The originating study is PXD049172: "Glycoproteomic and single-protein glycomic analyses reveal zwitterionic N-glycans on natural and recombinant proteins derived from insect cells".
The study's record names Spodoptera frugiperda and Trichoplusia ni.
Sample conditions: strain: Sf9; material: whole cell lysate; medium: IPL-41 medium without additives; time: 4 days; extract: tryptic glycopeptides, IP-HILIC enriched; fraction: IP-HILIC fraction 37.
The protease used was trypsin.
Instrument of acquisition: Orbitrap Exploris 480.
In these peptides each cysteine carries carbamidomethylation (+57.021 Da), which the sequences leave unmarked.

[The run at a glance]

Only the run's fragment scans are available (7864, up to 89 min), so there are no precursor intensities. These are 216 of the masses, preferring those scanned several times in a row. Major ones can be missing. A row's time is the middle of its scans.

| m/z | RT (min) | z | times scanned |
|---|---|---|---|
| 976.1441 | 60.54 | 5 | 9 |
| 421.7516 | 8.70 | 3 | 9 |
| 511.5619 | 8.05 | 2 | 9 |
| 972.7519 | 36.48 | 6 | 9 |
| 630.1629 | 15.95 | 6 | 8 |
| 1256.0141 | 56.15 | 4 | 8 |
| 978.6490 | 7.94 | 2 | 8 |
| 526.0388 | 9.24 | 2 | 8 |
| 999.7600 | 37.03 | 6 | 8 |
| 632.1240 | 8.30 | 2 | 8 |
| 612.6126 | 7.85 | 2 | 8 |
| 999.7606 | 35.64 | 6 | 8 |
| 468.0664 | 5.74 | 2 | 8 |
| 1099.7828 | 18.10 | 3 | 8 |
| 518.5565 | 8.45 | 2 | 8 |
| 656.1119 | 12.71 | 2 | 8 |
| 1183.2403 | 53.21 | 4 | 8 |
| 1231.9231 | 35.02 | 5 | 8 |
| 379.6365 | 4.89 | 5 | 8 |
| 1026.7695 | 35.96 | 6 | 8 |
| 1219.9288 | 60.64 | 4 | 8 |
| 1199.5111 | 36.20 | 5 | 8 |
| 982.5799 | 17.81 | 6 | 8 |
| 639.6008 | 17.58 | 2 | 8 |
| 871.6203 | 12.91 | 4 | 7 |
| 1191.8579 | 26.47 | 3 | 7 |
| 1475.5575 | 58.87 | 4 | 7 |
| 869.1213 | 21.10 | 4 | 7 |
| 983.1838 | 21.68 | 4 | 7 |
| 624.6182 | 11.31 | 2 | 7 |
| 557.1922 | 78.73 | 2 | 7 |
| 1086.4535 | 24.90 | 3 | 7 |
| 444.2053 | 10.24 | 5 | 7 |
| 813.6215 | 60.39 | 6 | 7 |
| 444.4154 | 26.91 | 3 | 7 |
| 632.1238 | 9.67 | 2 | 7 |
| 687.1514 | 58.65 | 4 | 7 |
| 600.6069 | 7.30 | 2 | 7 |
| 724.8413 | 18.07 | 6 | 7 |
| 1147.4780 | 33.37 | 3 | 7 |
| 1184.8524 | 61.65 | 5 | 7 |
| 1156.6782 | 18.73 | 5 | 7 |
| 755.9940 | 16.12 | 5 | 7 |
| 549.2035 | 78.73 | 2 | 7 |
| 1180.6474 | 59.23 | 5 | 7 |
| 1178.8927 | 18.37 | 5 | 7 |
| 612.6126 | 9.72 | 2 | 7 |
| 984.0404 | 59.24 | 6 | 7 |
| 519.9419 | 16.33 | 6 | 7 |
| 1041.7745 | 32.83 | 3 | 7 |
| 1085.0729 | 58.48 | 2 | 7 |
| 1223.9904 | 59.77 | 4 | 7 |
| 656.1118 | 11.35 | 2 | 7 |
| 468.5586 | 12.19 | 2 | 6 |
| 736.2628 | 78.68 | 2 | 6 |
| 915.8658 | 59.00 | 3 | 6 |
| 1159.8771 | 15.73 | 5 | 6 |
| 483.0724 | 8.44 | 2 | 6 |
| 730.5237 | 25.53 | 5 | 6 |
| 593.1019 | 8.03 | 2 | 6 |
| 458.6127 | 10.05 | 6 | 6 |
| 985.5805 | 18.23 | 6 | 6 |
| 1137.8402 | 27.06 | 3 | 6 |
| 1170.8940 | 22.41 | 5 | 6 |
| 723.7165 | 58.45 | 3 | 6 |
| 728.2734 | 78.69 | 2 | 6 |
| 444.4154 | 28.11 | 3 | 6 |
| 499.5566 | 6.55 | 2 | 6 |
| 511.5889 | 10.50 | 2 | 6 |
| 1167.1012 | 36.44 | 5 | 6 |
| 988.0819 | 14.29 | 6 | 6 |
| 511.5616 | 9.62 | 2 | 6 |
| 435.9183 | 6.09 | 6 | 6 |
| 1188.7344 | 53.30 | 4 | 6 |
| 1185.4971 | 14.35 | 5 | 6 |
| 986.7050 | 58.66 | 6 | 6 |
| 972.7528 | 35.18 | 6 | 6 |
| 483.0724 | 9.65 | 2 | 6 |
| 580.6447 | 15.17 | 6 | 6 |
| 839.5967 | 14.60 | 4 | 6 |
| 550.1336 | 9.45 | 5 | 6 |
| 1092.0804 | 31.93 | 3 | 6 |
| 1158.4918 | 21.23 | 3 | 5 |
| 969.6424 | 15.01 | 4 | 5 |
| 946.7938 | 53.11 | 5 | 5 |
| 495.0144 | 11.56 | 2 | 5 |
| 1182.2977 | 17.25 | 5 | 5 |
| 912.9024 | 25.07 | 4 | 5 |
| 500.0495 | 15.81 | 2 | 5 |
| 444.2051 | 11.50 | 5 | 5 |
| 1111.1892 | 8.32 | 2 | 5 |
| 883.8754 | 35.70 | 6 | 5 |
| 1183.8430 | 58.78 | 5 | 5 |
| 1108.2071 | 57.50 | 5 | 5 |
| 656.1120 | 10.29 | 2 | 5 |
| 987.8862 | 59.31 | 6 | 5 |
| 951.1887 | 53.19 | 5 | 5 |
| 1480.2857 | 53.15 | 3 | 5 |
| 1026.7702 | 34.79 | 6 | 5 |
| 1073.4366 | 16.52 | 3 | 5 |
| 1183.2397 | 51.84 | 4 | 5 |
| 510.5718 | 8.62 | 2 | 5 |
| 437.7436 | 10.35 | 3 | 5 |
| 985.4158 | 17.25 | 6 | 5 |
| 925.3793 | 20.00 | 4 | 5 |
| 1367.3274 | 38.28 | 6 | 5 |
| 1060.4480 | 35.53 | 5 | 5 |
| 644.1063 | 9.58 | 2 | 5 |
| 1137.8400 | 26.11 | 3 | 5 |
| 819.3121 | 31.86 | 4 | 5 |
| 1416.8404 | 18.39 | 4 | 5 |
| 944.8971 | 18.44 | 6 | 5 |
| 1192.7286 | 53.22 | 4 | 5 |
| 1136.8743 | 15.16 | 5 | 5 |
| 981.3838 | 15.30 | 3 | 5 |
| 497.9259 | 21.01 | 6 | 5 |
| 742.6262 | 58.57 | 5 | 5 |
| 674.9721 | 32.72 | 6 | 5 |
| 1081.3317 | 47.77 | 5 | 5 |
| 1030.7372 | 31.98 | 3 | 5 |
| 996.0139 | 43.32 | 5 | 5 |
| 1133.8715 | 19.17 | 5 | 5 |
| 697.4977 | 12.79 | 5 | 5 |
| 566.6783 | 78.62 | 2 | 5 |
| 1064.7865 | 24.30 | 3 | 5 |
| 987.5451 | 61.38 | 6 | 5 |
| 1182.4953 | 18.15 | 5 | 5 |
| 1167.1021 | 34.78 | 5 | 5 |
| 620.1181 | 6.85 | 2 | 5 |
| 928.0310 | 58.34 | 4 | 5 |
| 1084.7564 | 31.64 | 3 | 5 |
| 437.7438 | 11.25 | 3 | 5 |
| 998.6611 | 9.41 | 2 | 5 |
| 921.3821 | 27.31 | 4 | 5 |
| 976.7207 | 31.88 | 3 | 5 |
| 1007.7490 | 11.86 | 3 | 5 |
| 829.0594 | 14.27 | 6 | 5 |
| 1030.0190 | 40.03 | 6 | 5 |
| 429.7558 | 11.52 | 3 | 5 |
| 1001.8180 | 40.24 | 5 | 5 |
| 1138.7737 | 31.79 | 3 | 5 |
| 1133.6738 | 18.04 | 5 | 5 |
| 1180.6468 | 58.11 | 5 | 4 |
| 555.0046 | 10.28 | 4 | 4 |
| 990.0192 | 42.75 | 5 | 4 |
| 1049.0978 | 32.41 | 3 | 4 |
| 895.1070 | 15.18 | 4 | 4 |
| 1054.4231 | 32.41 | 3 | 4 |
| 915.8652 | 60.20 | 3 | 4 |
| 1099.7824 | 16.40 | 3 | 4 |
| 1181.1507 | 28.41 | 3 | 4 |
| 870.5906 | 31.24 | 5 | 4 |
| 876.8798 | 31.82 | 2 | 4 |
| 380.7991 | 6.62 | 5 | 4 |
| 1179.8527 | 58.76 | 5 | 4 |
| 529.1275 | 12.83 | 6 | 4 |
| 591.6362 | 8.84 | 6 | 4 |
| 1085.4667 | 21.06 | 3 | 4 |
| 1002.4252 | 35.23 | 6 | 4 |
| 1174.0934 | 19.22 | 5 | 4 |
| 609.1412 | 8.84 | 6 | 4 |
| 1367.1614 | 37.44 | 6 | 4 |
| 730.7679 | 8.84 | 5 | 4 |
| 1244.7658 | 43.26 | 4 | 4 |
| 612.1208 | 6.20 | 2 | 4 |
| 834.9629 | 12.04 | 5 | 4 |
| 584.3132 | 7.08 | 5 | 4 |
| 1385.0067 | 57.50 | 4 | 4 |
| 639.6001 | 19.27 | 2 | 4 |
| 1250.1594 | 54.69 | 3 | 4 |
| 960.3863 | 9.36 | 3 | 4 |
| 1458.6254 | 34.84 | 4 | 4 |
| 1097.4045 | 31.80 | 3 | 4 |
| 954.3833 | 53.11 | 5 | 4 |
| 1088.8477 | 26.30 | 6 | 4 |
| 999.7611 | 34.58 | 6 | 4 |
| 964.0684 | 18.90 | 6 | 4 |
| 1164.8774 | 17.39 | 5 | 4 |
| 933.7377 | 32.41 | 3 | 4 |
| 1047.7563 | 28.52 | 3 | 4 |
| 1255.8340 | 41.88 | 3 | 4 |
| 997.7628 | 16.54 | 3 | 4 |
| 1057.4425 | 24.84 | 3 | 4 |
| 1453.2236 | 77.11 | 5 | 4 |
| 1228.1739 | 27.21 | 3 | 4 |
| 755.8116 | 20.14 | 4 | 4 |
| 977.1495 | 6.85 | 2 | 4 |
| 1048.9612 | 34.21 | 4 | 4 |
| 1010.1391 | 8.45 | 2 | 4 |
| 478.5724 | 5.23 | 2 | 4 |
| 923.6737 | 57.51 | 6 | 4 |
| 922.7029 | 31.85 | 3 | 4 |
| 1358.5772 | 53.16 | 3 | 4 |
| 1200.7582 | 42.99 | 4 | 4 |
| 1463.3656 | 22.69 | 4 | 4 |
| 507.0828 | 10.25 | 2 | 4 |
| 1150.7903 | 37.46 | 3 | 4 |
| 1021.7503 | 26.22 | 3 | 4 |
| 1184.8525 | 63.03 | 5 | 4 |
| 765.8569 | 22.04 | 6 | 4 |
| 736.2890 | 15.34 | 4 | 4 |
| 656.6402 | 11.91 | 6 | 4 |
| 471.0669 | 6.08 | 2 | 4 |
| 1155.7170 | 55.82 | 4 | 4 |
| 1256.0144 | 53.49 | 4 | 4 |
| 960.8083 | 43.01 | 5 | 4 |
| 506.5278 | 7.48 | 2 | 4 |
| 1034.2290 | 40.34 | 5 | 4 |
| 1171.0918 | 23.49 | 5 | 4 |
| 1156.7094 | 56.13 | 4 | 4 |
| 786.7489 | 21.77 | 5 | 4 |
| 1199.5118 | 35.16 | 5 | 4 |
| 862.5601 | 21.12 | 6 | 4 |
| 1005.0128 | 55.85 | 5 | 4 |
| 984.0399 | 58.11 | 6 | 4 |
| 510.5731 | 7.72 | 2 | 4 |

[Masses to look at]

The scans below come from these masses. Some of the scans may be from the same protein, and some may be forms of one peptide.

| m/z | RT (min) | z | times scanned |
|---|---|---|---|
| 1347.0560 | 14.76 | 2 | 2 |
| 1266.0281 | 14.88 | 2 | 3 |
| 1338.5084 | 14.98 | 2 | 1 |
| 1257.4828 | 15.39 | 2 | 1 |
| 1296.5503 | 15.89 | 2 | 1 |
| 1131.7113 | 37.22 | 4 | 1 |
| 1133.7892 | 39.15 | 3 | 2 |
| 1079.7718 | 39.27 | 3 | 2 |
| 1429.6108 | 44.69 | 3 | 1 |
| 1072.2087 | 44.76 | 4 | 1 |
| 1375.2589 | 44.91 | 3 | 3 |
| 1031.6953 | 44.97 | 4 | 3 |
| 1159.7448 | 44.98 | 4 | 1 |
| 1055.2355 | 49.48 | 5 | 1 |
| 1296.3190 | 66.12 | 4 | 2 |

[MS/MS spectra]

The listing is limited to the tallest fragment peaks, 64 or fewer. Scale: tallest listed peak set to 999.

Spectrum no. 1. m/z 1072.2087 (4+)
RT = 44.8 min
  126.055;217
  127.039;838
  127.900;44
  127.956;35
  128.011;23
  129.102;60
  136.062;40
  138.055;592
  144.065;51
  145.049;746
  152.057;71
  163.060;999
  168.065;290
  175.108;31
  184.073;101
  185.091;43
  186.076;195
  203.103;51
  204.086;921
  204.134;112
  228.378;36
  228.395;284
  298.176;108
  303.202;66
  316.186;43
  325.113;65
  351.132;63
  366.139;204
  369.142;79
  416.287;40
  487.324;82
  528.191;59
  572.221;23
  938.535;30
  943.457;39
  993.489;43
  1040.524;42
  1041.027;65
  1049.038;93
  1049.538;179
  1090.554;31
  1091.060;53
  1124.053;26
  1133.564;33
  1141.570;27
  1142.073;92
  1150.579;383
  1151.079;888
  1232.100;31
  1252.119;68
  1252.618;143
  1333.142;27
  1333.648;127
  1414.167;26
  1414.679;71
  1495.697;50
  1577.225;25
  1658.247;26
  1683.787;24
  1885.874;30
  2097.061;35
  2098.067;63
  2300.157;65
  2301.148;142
Shortlist:
1) TTLVDNNTWNNSHIALVGK + an N-glycan of composition HexNAc2Hex11 (+2188.740 Da) (site open): 0.90
Source protein: dolichyl-diphosphooligosaccharide--protein glycotransferase (LOC118275936, A0A9R0DEK2)
Annotated peaks: 204.134 [y(2)], 303.202 [y(3)], 416.287 [y(4)], 487.324 [y(5)], 938.535 [y(9)], 203.103 [b(2)], 316.186 [b(3)], 129.102 [y(1)-H2O], 185.091 [b(2)-H2O], 298.176 [b(3)-H2O], 175.108 [a(2)], 138.055 [oxonium HexNAc fragment], 144.065 [oxonium HexNAc fragment], 168.065 [oxonium HexNAc-2H2O], 186.076 [oxonium HexNAc-H2O], 204.086 [oxonium HexNAc], 366.139 [oxonium HexHexNAc], 528.191 [oxonium Hex2HexNAc], 1049.038 [Y0^2+], 1150.579 [Y1^2+], 1252.119 [Y2^2+], 1333.142 [Y3^2+], 1414.167 [Y4^2+], 2097.061 [Y0], 2300.157 [Y1], 1049.538 [Y0^2+ isotope], 1151.079 [Y1^2+ isotope], 1252.618 [Y2^2+ isotope], 1414.679 [Y4^2+ isotope], 2098.067 [Y0 isotope], 2301.148 [Y1 isotope]

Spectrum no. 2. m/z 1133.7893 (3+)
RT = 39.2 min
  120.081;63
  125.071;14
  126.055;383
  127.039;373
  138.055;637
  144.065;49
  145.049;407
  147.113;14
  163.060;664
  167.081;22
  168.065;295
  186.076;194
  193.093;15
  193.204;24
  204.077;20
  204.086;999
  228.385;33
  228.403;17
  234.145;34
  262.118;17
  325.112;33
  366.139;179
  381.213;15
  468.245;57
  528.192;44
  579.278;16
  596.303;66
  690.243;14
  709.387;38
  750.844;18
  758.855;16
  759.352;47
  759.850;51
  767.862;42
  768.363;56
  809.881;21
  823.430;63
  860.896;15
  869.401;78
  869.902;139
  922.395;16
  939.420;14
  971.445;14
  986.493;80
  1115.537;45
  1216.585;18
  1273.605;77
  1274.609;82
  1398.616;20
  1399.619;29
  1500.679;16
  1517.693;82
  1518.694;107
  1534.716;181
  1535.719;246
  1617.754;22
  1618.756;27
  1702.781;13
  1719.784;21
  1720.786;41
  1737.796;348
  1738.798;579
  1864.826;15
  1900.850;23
Shortlist:
1) FN[+1864.6342]GTEYNIQSFSK: 0.90
Source protein: SFRICE_025575 (LOC118271846, A0A2H1X1S4)
Annotated peaks: 147.113 [y(1)], 234.145 [y(2)], 381.213 [y(3)], 468.245 [y(4)], 596.303 [y(5)], 709.387 [y(6)], 823.430 [y(7)], 986.493 [y(8)], 1115.537 [y(9)], 1216.585 [y(10)], 1273.605 [y(11)], 262.118 [b(2)], 939.420 [b(8)], 579.278 [y(5)-NH3], 922.395 [b(8)-NH3], 138.055 [oxonium HexNAc fragment], 144.065 [oxonium HexNAc fragment], 168.065 [oxonium HexNAc-2H2O], 186.076 [oxonium HexNAc-H2O], 204.086 [oxonium HexNAc], 366.139 [oxonium HexHexNAc], 528.192 [oxonium Hex2HexNAc], 767.862 [Y0^2+], 869.401 [Y1^2+], 1534.716 [Y0], 1737.796 [Y1], 120.081 [imm. F], 768.363 [Y0^2+ isotope], 869.902 [Y1^2+ isotope], 1274.609 [y(11) isotope], 1535.719 [Y0 isotope], 1738.798 [Y1 isotope]

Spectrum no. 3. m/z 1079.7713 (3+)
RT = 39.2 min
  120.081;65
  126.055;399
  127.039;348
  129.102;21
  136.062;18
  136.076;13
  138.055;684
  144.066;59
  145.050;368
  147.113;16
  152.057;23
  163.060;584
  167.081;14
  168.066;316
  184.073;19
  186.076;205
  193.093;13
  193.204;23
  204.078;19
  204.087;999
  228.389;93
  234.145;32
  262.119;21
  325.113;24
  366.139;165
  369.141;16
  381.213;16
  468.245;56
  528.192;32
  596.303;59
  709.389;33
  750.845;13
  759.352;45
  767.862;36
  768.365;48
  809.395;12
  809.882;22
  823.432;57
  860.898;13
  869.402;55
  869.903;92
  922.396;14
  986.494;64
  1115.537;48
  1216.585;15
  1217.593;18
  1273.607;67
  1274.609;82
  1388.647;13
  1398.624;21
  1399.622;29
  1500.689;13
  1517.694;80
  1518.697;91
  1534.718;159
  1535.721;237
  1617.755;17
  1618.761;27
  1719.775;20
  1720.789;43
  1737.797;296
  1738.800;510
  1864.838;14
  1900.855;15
Shortlist:
1) FN[+1702.5813]GTEYNIQSFSK: 0.90
Source protein: SFRICE_025575 (LOC118271846, A0A2H1X1S4)
Annotated peaks: 147.113 [y(1)], 234.145 [y(2)], 381.213 [y(3)], 468.245 [y(4)], 596.303 [y(5)], 709.389 [y(6)], 823.432 [y(7)], 986.494 [y(8)], 1115.537 [y(9)], 1216.585 [y(10)], 1273.607 [y(11)], 262.119 [b(2)], 129.102 [y(1)-H2O], 922.396 [b(8)-NH3], 138.055 [oxonium HexNAc fragment], 144.066 [oxonium HexNAc fragment], 168.066 [oxonium HexNAc-2H2O], 186.076 [oxonium HexNAc-H2O], 204.087 [oxonium HexNAc], 366.139 [oxonium HexHexNAc], 528.192 [oxonium Hex2HexNAc], 767.862 [Y0^2+], 869.402 [Y1^2+], 1534.718 [Y0], 1737.797 [Y1], 120.081 [imm. F], 136.076 [imm. Y], 768.365 [Y0^2+ isotope], 869.903 [Y1^2+ isotope], 1217.593 [y(10) isotope], 1274.609 [y(11) isotope], 1535.721 [Y0 isotope], 1738.800 [Y1 isotope]

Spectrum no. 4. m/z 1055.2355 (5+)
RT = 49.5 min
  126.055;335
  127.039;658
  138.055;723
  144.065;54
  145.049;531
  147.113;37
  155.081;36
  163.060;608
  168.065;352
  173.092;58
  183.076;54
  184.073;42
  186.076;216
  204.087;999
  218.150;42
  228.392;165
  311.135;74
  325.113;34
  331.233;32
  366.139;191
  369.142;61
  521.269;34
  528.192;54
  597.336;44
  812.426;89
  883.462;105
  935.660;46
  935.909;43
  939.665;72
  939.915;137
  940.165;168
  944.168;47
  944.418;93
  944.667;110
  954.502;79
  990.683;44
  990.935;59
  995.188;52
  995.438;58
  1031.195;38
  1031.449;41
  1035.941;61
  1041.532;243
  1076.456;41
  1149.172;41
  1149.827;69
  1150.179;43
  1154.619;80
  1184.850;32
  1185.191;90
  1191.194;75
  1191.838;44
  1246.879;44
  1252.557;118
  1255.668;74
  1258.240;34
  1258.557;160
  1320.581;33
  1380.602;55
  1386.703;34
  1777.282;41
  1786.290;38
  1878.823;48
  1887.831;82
Shortlist: no reliable match

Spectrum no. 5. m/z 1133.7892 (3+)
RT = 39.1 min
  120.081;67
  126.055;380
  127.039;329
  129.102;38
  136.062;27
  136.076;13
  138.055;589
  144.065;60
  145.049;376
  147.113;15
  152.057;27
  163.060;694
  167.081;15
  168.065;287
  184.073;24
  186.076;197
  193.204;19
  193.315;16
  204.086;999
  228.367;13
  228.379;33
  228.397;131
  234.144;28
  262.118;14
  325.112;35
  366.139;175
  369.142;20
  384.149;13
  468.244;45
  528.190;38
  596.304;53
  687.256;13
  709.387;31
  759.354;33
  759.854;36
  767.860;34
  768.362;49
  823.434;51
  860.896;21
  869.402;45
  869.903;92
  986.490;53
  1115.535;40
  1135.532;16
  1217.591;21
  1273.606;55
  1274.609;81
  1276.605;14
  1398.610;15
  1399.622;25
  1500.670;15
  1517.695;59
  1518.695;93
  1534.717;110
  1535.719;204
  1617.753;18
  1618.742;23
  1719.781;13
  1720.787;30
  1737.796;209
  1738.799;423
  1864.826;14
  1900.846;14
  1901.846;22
Shortlist:
1) FN[+1864.6342]GTEYNIQSFSK: 0.90
Source protein: SFRICE_025575 (LOC118271846, A0A2H1X1S4)
Annotated peaks: 147.113 [y(1)], 234.144 [y(2)], 468.244 [y(4)], 596.304 [y(5)], 709.387 [y(6)], 823.434 [y(7)], 986.490 [y(8)], 1115.535 [y(9)], 1273.606 [y(11)], 262.118 [b(2)], 129.102 [y(1)-H2O], 138.055 [oxonium HexNAc fragment], 144.065 [oxonium HexNAc fragment], 168.065 [oxonium HexNAc-2H2O], 186.076 [oxonium HexNAc-H2O], 204.086 [oxonium HexNAc], 366.139 [oxonium HexHexNAc], 528.190 [oxonium Hex2HexNAc], 767.860 [Y0^2+], 869.402 [Y1^2+], 1534.717 [Y0], 1737.796 [Y1], 120.081 [imm. F], 136.076 [imm. Y], 768.362 [Y0^2+ isotope], 869.903 [Y1^2+ isotope], 1274.609 [y(11) isotope], 1738.799 [Y1 isotope]

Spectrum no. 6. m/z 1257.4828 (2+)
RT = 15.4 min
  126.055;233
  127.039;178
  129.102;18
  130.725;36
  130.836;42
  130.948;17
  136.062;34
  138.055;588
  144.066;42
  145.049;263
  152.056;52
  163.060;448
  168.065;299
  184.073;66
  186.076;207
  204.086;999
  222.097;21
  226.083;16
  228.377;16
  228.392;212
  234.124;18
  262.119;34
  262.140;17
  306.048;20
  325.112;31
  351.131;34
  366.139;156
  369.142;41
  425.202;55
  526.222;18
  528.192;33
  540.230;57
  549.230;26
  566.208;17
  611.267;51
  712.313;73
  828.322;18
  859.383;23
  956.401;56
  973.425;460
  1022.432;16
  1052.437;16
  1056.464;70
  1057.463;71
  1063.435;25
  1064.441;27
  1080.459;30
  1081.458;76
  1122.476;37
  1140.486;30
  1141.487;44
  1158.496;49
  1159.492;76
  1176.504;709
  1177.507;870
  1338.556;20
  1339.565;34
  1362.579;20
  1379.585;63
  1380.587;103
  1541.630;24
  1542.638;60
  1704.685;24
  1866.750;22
Shortlist:
1) N[+1540.5285]FTADYDK: 0.90
Source protein: Erlin-2 (LOC118271653, A0A2H1WGN6)
Annotated peaks: 262.140 [y(2)], 425.202 [y(3)], 540.230 [y(4)], 611.267 [y(5)], 712.313 [y(6)], 859.383 [y(7)], 262.119 [b(2)], 549.230 [b(5)], 129.102 [y(1)-H2O], 234.124 [a(2)], 138.055 [oxonium HexNAc fragment], 144.066 [oxonium HexNAc fragment], 168.065 [oxonium HexNAc-2H2O], 186.076 [oxonium HexNAc-H2O], 204.086 [oxonium HexNAc], 366.139 [oxonium HexHexNAc], 528.192 [oxonium Hex2HexNAc], 973.425 [Y0], 1176.504 [Y1], 1379.585 [Y2], 1541.630 [Y3], 1177.507 [Y1 isotope], 1380.587 [Y2 isotope]

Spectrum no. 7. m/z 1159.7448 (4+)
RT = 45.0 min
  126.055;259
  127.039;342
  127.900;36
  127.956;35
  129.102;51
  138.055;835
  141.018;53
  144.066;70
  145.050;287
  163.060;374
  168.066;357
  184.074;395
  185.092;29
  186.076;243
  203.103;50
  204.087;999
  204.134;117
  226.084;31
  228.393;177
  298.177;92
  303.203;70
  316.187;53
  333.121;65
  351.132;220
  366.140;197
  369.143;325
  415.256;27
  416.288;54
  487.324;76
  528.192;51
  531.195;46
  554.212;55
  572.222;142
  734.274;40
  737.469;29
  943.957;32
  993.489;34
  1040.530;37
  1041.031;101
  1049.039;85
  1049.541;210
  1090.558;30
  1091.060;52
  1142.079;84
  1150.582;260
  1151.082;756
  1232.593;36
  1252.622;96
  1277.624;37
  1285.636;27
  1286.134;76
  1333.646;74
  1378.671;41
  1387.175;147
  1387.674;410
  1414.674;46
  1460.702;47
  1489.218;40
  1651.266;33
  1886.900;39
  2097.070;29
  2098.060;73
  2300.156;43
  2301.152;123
Shortlist:
1) TTLVDNNTWNNSHIALVGK plus an N-glycan near 2538 Da; its composition is open, taking the precursor as the M+1 isotope peak: 0.90
Source protein: dolichyl-diphosphooligosaccharide--protein glycotransferase (LOC118275936, A0A9R0DEK2)
Annotated peaks: 204.134 [y(2)], 303.203 [y(3)], 416.288 [y(4)], 487.324 [y(5)], 737.469 [y(7)], 203.103 [b(2)], 316.187 [b(3)], 415.256 [b(4)], 129.102 [y(1)-H2O], 185.092 [b(2)-H2O], 298.177 [b(3)-H2O], 138.055 [oxonium HexNAc fragment], 144.066 [oxonium HexNAc fragment], 168.066 [oxonium HexNAc-2H2O], 186.076 [oxonium HexNAc-H2O], 204.087 [oxonium HexNAc], 366.140 [oxonium HexHexNAc], 528.192 [oxonium Hex2HexNAc], 1049.039 [Y0^2+], 1150.582 [Y1^2+], 2097.070 [Y0], 2300.156 [Y1], 1049.541 [Y0^2+ isotope]

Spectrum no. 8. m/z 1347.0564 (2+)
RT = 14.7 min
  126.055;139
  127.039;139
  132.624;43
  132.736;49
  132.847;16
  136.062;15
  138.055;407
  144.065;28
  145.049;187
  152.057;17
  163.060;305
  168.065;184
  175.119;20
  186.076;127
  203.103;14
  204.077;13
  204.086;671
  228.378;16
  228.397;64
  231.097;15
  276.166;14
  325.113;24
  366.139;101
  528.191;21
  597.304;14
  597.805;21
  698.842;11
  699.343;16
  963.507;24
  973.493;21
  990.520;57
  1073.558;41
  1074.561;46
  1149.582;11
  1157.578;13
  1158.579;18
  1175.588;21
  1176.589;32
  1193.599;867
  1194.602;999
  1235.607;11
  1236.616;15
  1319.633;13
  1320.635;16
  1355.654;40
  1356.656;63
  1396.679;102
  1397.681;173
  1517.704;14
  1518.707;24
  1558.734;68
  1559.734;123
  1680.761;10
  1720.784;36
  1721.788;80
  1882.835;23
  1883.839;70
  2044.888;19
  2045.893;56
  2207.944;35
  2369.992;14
Shortlist:
1) TESALN[+1702.5813]VTR: 0.90
Source protein: SFRICE_003104 (SFRICE_003104, A0A2H1VGH5)
Annotated peaks: 175.119 [y(1)], 276.166 [y(2)], 231.097 [b(2)], 203.103 [a(2)], 138.055 [oxonium HexNAc fragment], 144.065 [oxonium HexNAc fragment], 168.065 [oxonium HexNAc-2H2O], 186.076 [oxonium HexNAc-H2O], 204.086 [oxonium HexNAc], 366.139 [oxonium HexHexNAc], 528.191 [oxonium Hex2HexNAc], 597.304 [Y1^2+], 698.842 [Y2^2+], 990.520 [Y0], 1193.599 [Y1], 1396.679 [Y2], 1558.734 [Y3], 1720.784 [Y4], 1882.835 [Y5], 699.343 [Y2^2+ isotope], 1194.602 [Y1 isotope], 1397.681 [Y2 isotope], 1559.734 [Y3 isotope]

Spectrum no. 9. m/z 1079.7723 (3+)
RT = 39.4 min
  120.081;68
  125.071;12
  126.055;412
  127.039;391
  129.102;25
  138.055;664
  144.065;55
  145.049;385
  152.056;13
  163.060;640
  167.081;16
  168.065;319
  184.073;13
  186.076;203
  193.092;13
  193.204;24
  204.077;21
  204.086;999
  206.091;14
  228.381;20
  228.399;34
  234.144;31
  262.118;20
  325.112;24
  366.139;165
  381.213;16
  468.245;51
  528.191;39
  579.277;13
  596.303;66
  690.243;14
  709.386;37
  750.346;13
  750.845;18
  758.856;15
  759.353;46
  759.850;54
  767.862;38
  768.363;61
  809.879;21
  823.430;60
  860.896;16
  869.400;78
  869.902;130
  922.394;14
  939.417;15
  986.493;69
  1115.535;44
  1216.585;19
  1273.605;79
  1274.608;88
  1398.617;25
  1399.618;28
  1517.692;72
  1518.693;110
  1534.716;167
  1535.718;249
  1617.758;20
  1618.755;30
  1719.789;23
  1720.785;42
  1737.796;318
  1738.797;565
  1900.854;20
Shortlist:
1) FN[+1702.5813]GTEYNIQSFSK: 0.90
Source protein: SFRICE_025575 (LOC118271846, A0A2H1X1S4)
Annotated peaks: 234.144 [y(2)], 381.213 [y(3)], 468.245 [y(4)], 596.303 [y(5)], 709.386 [y(6)], 823.430 [y(7)], 986.493 [y(8)], 1115.535 [y(9)], 1216.585 [y(10)], 1273.605 [y(11)], 262.118 [b(2)], 939.417 [b(8)], 129.102 [y(1)-H2O], 579.277 [y(5)-NH3], 922.394 [b(8)-NH3], 138.055 [oxonium HexNAc fragment], 144.065 [oxonium HexNAc fragment], 168.065 [oxonium HexNAc-2H2O], 186.076 [oxonium HexNAc-H2O], 204.086 [oxonium HexNAc], 366.139 [oxonium HexHexNAc], 528.191 [oxonium Hex2HexNAc], 767.862 [Y0^2+], 869.400 [Y1^2+], 1534.716 [Y0], 1737.796 [Y1], 120.081 [imm. F], 768.363 [Y0^2+ isotope], 869.902 [Y1^2+ isotope], 1274.608 [y(11) isotope], 1535.718 [Y0 isotope], 1738.797 [Y1 isotope]

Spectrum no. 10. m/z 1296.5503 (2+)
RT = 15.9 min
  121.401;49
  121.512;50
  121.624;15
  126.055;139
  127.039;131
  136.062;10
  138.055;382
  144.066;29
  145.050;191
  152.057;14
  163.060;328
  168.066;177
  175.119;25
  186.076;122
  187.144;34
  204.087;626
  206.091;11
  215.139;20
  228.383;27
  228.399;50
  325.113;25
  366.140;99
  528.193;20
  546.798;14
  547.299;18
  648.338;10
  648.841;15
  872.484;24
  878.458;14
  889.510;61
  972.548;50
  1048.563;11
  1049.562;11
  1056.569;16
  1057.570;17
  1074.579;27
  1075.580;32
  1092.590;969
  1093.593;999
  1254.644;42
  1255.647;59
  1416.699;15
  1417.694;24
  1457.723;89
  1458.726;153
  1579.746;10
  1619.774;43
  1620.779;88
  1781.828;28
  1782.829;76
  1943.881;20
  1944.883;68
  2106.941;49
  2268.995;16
Shortlist:
1) TIVN[+1702.5813]SSIR: 0.90
Source protein: receptor protein-tyrosine kinase (LOC118263406, A0A9R0EAV7)
Annotated peaks: 175.119 [y(1)], 215.139 [b(2)], 187.144 [a(2)], 138.055 [oxonium HexNAc fragment], 144.066 [oxonium HexNAc fragment], 168.066 [oxonium HexNAc-2H2O], 186.076 [oxonium HexNAc-H2O], 204.087 [oxonium HexNAc], 366.140 [oxonium HexHexNAc], 528.193 [oxonium Hex2HexNAc], 546.798 [Y1^2+], 648.338 [Y2^2+], 889.510 [Y0], 1092.590 [Y1], 1457.723 [Y3], 1619.774 [Y4], 1781.828 [Y5], 547.299 [Y1^2+ isotope], 648.841 [Y2^2+ isotope], 1093.593 [Y1 isotope], 1458.726 [Y3 isotope]

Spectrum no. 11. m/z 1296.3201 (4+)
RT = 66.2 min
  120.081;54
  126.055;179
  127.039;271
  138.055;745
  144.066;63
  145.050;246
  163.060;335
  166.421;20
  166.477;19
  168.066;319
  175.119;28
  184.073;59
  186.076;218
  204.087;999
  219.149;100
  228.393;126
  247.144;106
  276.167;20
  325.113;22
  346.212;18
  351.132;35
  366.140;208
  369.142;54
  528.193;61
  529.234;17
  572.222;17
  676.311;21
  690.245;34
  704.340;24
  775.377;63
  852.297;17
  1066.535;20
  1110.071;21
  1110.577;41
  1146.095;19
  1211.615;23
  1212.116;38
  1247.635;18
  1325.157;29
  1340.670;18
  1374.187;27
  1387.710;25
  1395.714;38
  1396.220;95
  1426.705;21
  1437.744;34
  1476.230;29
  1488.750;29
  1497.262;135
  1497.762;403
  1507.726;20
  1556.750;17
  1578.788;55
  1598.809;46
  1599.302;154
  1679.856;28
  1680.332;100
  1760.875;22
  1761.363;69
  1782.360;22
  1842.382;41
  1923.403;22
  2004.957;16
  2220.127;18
Shortlist:
1) VFVGDWAPEILQNKTESALNVTR plus an N-glycan near 2595 Da; its composition is open: 0.90
Source protein: SFRICE_003104 (SFRICE_003104, A0A2H1VGH5)
Annotated peaks: 175.119 [y(1)], 276.167 [y(2)], 247.144 [b(2)], 346.212 [b(3)], 704.340 [b(6)], 775.377 [b(7)], 219.149 [a(2)], 138.055 [oxonium HexNAc fragment], 144.066 [oxonium HexNAc fragment], 168.066 [oxonium HexNAc-2H2O], 186.076 [oxonium HexNAc-H2O], 204.087 [oxonium HexNAc], 366.140 [oxonium HexHexNAc], 528.193 [oxonium Hex2HexNAc], 1395.714 [Y1^2+], 1497.262 [Y2^2+], 120.081 [imm. F], 1396.220 [Y1^2+ isotope], 1497.762 [Y2^2+ isotope]

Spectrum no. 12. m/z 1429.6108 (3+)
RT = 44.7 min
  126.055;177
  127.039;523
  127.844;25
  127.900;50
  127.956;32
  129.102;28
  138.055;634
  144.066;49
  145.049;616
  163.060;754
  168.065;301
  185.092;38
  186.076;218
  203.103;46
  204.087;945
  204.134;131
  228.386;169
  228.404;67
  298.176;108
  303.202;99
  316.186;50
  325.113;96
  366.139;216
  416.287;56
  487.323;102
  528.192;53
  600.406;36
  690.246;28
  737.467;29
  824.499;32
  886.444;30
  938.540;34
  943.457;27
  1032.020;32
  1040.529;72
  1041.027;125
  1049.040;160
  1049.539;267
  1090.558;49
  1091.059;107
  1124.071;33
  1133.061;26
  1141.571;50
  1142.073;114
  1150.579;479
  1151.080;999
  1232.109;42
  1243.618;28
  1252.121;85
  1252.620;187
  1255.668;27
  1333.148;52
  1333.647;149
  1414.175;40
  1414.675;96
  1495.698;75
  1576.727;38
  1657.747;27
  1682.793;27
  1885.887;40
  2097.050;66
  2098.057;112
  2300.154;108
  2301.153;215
Shortlist: unassigned

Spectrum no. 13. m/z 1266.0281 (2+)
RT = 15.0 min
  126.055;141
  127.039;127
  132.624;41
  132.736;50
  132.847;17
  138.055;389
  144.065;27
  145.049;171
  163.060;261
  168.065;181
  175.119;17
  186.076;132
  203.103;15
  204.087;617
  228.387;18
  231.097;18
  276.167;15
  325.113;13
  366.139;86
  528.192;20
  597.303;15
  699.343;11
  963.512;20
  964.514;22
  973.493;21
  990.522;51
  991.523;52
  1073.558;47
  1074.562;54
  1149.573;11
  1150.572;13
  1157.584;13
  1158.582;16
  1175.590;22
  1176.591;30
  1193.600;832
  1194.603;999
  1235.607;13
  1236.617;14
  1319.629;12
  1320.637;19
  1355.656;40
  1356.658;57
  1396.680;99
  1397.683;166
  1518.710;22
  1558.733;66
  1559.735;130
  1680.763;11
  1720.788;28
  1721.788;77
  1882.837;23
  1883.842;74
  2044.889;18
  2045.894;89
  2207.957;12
Shortlist:
1) TESALN[+1540.5285]VTR: 0.90
Source protein: SFRICE_003104 (SFRICE_003104, A0A2H1VGH5)
Annotated peaks: 175.119 [y(1)], 276.167 [y(2)], 231.097 [b(2)], 203.103 [a(2)], 138.055 [oxonium HexNAc fragment], 144.065 [oxonium HexNAc fragment], 168.065 [oxonium HexNAc-2H2O], 186.076 [oxonium HexNAc-H2O], 204.087 [oxonium HexNAc], 366.139 [oxonium HexHexNAc], 528.192 [oxonium Hex2HexNAc], 597.303 [Y1^2+], 990.522 [Y0], 1193.600 [Y1], 1396.680 [Y2], 1558.733 [Y3], 1720.788 [Y4], 1882.837 [Y5], 991.523 [Y0 isotope], 1194.603 [Y1 isotope], 1397.683 [Y2 isotope]

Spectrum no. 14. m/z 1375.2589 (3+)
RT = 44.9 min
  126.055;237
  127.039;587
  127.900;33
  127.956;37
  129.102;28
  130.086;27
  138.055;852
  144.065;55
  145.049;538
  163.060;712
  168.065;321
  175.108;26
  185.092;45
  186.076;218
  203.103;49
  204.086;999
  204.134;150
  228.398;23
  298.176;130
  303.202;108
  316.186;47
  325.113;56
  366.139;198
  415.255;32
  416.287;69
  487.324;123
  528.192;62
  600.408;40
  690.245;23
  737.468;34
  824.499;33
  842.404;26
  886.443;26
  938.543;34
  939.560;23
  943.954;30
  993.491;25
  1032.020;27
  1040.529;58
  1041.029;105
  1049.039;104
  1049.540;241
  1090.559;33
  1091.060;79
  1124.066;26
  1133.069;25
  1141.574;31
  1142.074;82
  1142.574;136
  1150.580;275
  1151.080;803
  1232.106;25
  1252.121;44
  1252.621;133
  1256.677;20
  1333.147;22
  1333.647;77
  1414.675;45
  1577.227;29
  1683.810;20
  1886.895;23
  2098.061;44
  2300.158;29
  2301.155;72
Shortlist:
1) TTLVDNNTWNNSHIALVGK with an N-glycan of composition HexNAc2Hex10 (+2026.687 Da) (unlocalised): 0.90
Source protein: dolichyl-diphosphooligosaccharide--protein glycotransferase (LOC118275936, A0A9R0DEK2)
Annotated peaks: 204.134 [y(2)], 303.202 [y(3)], 416.287 [y(4)], 487.324 [y(5)], 600.408 [y(6)], 737.468 [y(7)], 824.499 [y(8)], 938.543 [y(9)], 203.103 [b(2)], 316.186 [b(3)], 415.255 [b(4)], 129.102 [y(1)-H2O], 130.086 [y(1)-NH3], 185.092 [b(2)-H2O], 298.176 [b(3)-H2O], 175.108 [a(2)], 138.055 [oxonium HexNAc fragment], 144.065 [oxonium HexNAc fragment], 168.065 [oxonium HexNAc-2H2O], 186.076 [oxonium HexNAc-H2O], 204.086 [oxonium HexNAc], 366.139 [oxonium HexHexNAc], 528.192 [oxonium Hex2HexNAc], 1049.039 [Y0^2+], 1150.580 [Y1^2+], 1252.121 [Y2^2+], 1333.147 [Y3^2+], 2300.158 [Y1], 1049.540 [Y0^2+ isotope], 2301.155 [Y1 isotope]

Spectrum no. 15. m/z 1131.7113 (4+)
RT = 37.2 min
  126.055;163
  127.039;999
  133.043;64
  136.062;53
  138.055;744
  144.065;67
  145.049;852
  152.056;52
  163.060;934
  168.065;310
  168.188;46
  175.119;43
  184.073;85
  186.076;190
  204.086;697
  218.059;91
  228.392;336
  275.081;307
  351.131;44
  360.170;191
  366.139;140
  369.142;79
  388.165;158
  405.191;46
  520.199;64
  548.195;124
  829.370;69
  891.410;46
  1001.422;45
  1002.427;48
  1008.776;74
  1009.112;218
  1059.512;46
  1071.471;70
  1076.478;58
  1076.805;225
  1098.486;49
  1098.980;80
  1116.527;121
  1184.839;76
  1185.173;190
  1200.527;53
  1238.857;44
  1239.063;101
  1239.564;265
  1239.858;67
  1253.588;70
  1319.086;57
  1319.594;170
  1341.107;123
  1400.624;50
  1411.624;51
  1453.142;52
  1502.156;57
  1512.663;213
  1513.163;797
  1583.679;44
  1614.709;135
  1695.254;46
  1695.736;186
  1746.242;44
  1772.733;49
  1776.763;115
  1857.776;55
Shortlist:
1) CGGICPALGDCHSCLIHGPAPGAN[+1702.5813]SSR: 0.90
Source protein: Multiple epidermal growth factor-like domains protein 8 (LOC118278829, A0A9R0DHV9)
Annotated peaks: 175.119 [y(1)], 218.059 [b(2)], 275.081 [b(3)], 388.165 [b(4)], 548.195 [b(5)], 829.370 [b(8)], 1001.422 [b(10)], 133.043 [a(1)], 360.170 [a(4)], 520.199 [a(5)], 138.055 [oxonium HexNAc fragment], 144.065 [oxonium HexNAc fragment], 168.065 [oxonium HexNAc-2H2O], 186.076 [oxonium HexNAc-H2O], 204.086 [oxonium HexNAc], 366.139 [oxonium HexHexNAc], 1008.776 [Y1^3+], 1076.478 [Y2^3+], 1512.663 [Y1^2+], 1002.427 [b(10) isotope], 1009.112 [Y1^3+ isotope]

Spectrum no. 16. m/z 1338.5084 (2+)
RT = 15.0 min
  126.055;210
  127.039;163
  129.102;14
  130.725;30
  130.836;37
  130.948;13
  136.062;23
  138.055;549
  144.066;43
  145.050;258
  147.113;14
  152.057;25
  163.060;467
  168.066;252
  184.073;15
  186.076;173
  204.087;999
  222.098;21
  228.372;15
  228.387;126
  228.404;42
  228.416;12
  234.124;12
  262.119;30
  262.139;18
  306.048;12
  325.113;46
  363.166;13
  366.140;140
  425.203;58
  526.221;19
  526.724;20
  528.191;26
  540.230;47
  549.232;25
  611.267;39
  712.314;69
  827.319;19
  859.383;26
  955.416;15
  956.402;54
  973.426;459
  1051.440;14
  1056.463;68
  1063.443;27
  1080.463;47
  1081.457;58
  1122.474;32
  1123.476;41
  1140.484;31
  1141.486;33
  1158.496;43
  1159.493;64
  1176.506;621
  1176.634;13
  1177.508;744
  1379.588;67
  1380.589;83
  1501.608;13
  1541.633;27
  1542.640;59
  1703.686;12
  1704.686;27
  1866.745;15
Shortlist:
1) N[+1702.5813]FTADYDK: 0.90
Source protein: Erlin-2 (LOC118271653, A0A2H1WGN6)
Annotated peaks: 147.113 [y(1)], 262.139 [y(2)], 425.203 [y(3)], 540.230 [y(4)], 611.267 [y(5)], 712.314 [y(6)], 859.383 [y(7)], 262.119 [b(2)], 363.166 [b(3)], 549.232 [b(5)], 827.319 [b(7)], 129.102 [y(1)-H2O], 234.124 [a(2)], 138.055 [oxonium HexNAc fragment], 144.066 [oxonium HexNAc fragment], 168.066 [oxonium HexNAc-2H2O], 186.076 [oxonium HexNAc-H2O], 204.087 [oxonium HexNAc], 366.140 [oxonium HexHexNAc], 528.191 [oxonium Hex2HexNAc], 973.426 [Y0], 1176.506 [Y1], 1379.588 [Y2], 1541.633 [Y3], 1703.686 [Y4], 1177.508 [Y1 isotope], 1380.589 [Y2 isotope]

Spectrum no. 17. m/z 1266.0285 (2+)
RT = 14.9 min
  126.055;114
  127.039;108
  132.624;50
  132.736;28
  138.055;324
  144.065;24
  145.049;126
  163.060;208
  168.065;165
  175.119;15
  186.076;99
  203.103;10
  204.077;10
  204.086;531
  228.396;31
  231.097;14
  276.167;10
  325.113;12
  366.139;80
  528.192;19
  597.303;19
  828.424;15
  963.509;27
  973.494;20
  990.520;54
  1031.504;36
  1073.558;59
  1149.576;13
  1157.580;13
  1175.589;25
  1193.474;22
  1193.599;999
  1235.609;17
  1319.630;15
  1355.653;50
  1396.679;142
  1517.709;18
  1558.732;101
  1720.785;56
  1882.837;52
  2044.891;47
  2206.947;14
Shortlist:
1) TESALN[+1540.5285]VTR: 0.90
Source protein: SFRICE_003104 (SFRICE_003104, A0A2H1VGH5)
Annotated peaks: 175.119 [y(1)], 276.167 [y(2)], 231.097 [b(2)], 203.103 [a(2)], 138.055 [oxonium HexNAc fragment], 144.065 [oxonium HexNAc fragment], 168.065 [oxonium HexNAc-2H2O], 186.076 [oxonium HexNAc-H2O], 204.086 [oxonium HexNAc], 366.139 [oxonium HexHexNAc], 528.192 [oxonium Hex2HexNAc], 597.303 [Y1^2+], 990.520 [Y0], 1193.599 [Y1], 1396.679 [Y2], 1558.732 [Y3], 1720.785 [Y4], 1882.837 [Y5]

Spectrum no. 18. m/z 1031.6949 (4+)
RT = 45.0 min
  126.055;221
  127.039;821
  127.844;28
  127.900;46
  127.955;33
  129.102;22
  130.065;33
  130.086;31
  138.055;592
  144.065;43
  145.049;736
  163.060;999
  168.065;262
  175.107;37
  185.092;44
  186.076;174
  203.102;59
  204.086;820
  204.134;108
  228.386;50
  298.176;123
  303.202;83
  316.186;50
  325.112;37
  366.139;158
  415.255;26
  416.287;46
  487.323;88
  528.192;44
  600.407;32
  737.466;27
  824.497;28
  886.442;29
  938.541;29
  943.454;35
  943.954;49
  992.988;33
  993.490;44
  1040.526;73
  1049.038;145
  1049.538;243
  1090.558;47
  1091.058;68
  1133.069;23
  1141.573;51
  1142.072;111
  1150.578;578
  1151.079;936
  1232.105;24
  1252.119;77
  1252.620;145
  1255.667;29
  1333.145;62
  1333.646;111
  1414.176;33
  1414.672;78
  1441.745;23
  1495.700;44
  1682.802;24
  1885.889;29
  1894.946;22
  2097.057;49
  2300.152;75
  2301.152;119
Shortlist:
1) TTLVDNNTWNNSHIALVGK with an N-glycan of composition HexNAc2Hex10 (+2026.687 Da) (unlocalised): 0.90
Source protein: dolichyl-diphosphooligosaccharide--protein glycotransferase (LOC118275936, A0A9R0DEK2)
Annotated peaks: 204.134 [y(2)], 303.202 [y(3)], 416.287 [y(4)], 487.323 [y(5)], 600.407 [y(6)], 737.466 [y(7)], 824.497 [y(8)], 938.541 [y(9)], 203.102 [b(2)], 316.186 [b(3)], 415.255 [b(4)], 129.102 [y(1)-H2O], 130.086 [y(1)-NH3], 185.092 [b(2)-H2O], 298.176 [b(3)-H2O], 175.107 [a(2)], 138.055 [oxonium HexNAc fragment], 144.065 [oxonium HexNAc fragment], 168.065 [oxonium HexNAc-2H2O], 186.076 [oxonium HexNAc-H2O], 204.086 [oxonium HexNAc], 366.139 [oxonium HexHexNAc], 528.192 [oxonium Hex2HexNAc], 1049.038 [Y0^2+], 1150.578 [Y1^2+], 1252.119 [Y2^2+], 1333.145 [Y3^2+], 1414.176 [Y4^2+], 2097.057 [Y0], 2300.152 [Y1], 1049.538 [Y0^2+ isotope], 1151.079 [Y1^2+ isotope], 1252.620 [Y2^2+ isotope], 1333.646 [Y3^2+ isotope], 1414.672 [Y4^2+ isotope], 2301.152 [Y1 isotope]

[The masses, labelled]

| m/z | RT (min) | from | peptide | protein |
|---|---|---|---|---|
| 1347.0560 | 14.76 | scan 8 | TESALN[+1702.5813]VTR | SFRICE_003104 (A0A2H1VGH5) |
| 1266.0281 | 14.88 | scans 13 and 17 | TESALN[+1540.5285]VTR | SFRICE_003104 (A0A2H1VGH5) |
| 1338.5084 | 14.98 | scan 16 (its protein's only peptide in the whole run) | N[+1702.5813]FTADYDK | Erlin-2 (A0A2H1WGN6) (rests on one peptide) |
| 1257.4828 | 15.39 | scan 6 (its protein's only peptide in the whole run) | N[+1540.5285]FTADYDK | Erlin-2 (A0A2H1WGN6) (rests on one peptide) |
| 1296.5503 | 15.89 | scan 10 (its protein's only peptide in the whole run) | TIVN[+1702.5813]SSIR | receptor protein-tyrosine kinase (A0A9R0EAV7) (rests on one peptide) |
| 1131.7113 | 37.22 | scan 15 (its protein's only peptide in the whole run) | CGGICPALGDCHSCLIHGPAPGAN[+1702.5813]SSR | Multiple epidermal growth factor-like domains protein 8 (A0A9R0DHV9) (rests on one peptide) |
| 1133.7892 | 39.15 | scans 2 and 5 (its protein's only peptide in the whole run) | FN[+1864.6342]GTEYNIQSFSK | SFRICE_025575 (A0A2H1X1S4) (rests on one peptide) |
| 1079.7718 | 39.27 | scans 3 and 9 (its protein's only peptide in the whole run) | FN[+1702.5813]GTEYNIQSFSK | SFRICE_025575 (A0A2H1X1S4) (rests on one peptide) |
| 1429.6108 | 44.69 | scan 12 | unknown | - |
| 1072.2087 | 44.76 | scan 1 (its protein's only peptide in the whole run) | TTLVDNNTWNNSHIALVGK with an N-glycan of composition HexNAc2Hex11 (+2188.740 Da) (unlocalised) | dolichyl-diphosphooligosaccharide--protein glycotransferase (A0A9R0DEK2) (rests on one peptide) |
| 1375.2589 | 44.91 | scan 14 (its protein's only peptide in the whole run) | TTLVDNNTWNNSHIALVGK with an N-glycan of composition HexNAc2Hex10 (+2026.687 Da); the site is not settled | dolichyl-diphosphooligosaccharide--protein glycotransferase (A0A9R0DEK2) (rests on one peptide) |
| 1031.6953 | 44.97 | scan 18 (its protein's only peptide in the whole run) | TTLVDNNTWNNSHIALVGK with an N-glycan of composition HexNAc2Hex10 (+2026.687 Da) (unlocalised) | dolichyl-diphosphooligosaccharide--protein glycotransferase (A0A9R0DEK2) (rests on one peptide) |
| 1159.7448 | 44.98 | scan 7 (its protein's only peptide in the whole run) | TTLVDNNTWNNSHIALVGK plus an N-glycan near 2538 Da; its composition is open, taking the precursor as the M+1 isotope peak | dolichyl-diphosphooligosaccharide--protein glycotransferase (A0A9R0DEK2) (rests on one peptide) |
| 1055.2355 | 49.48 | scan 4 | unknown | - |
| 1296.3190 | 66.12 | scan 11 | VFVGDWAPEILQNKTESALNVTR carrying about 2595 Da of N-glycan of unsettled composition | SFRICE_003104 (A0A2H1VGH5) |

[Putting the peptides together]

- Scans 8, 11, 13 and 17: 2 peptides of SFRICE_003104 (SFRICE_003104, A0A2H1VGH5). These scans cover residues 620-642 of its 663 residues.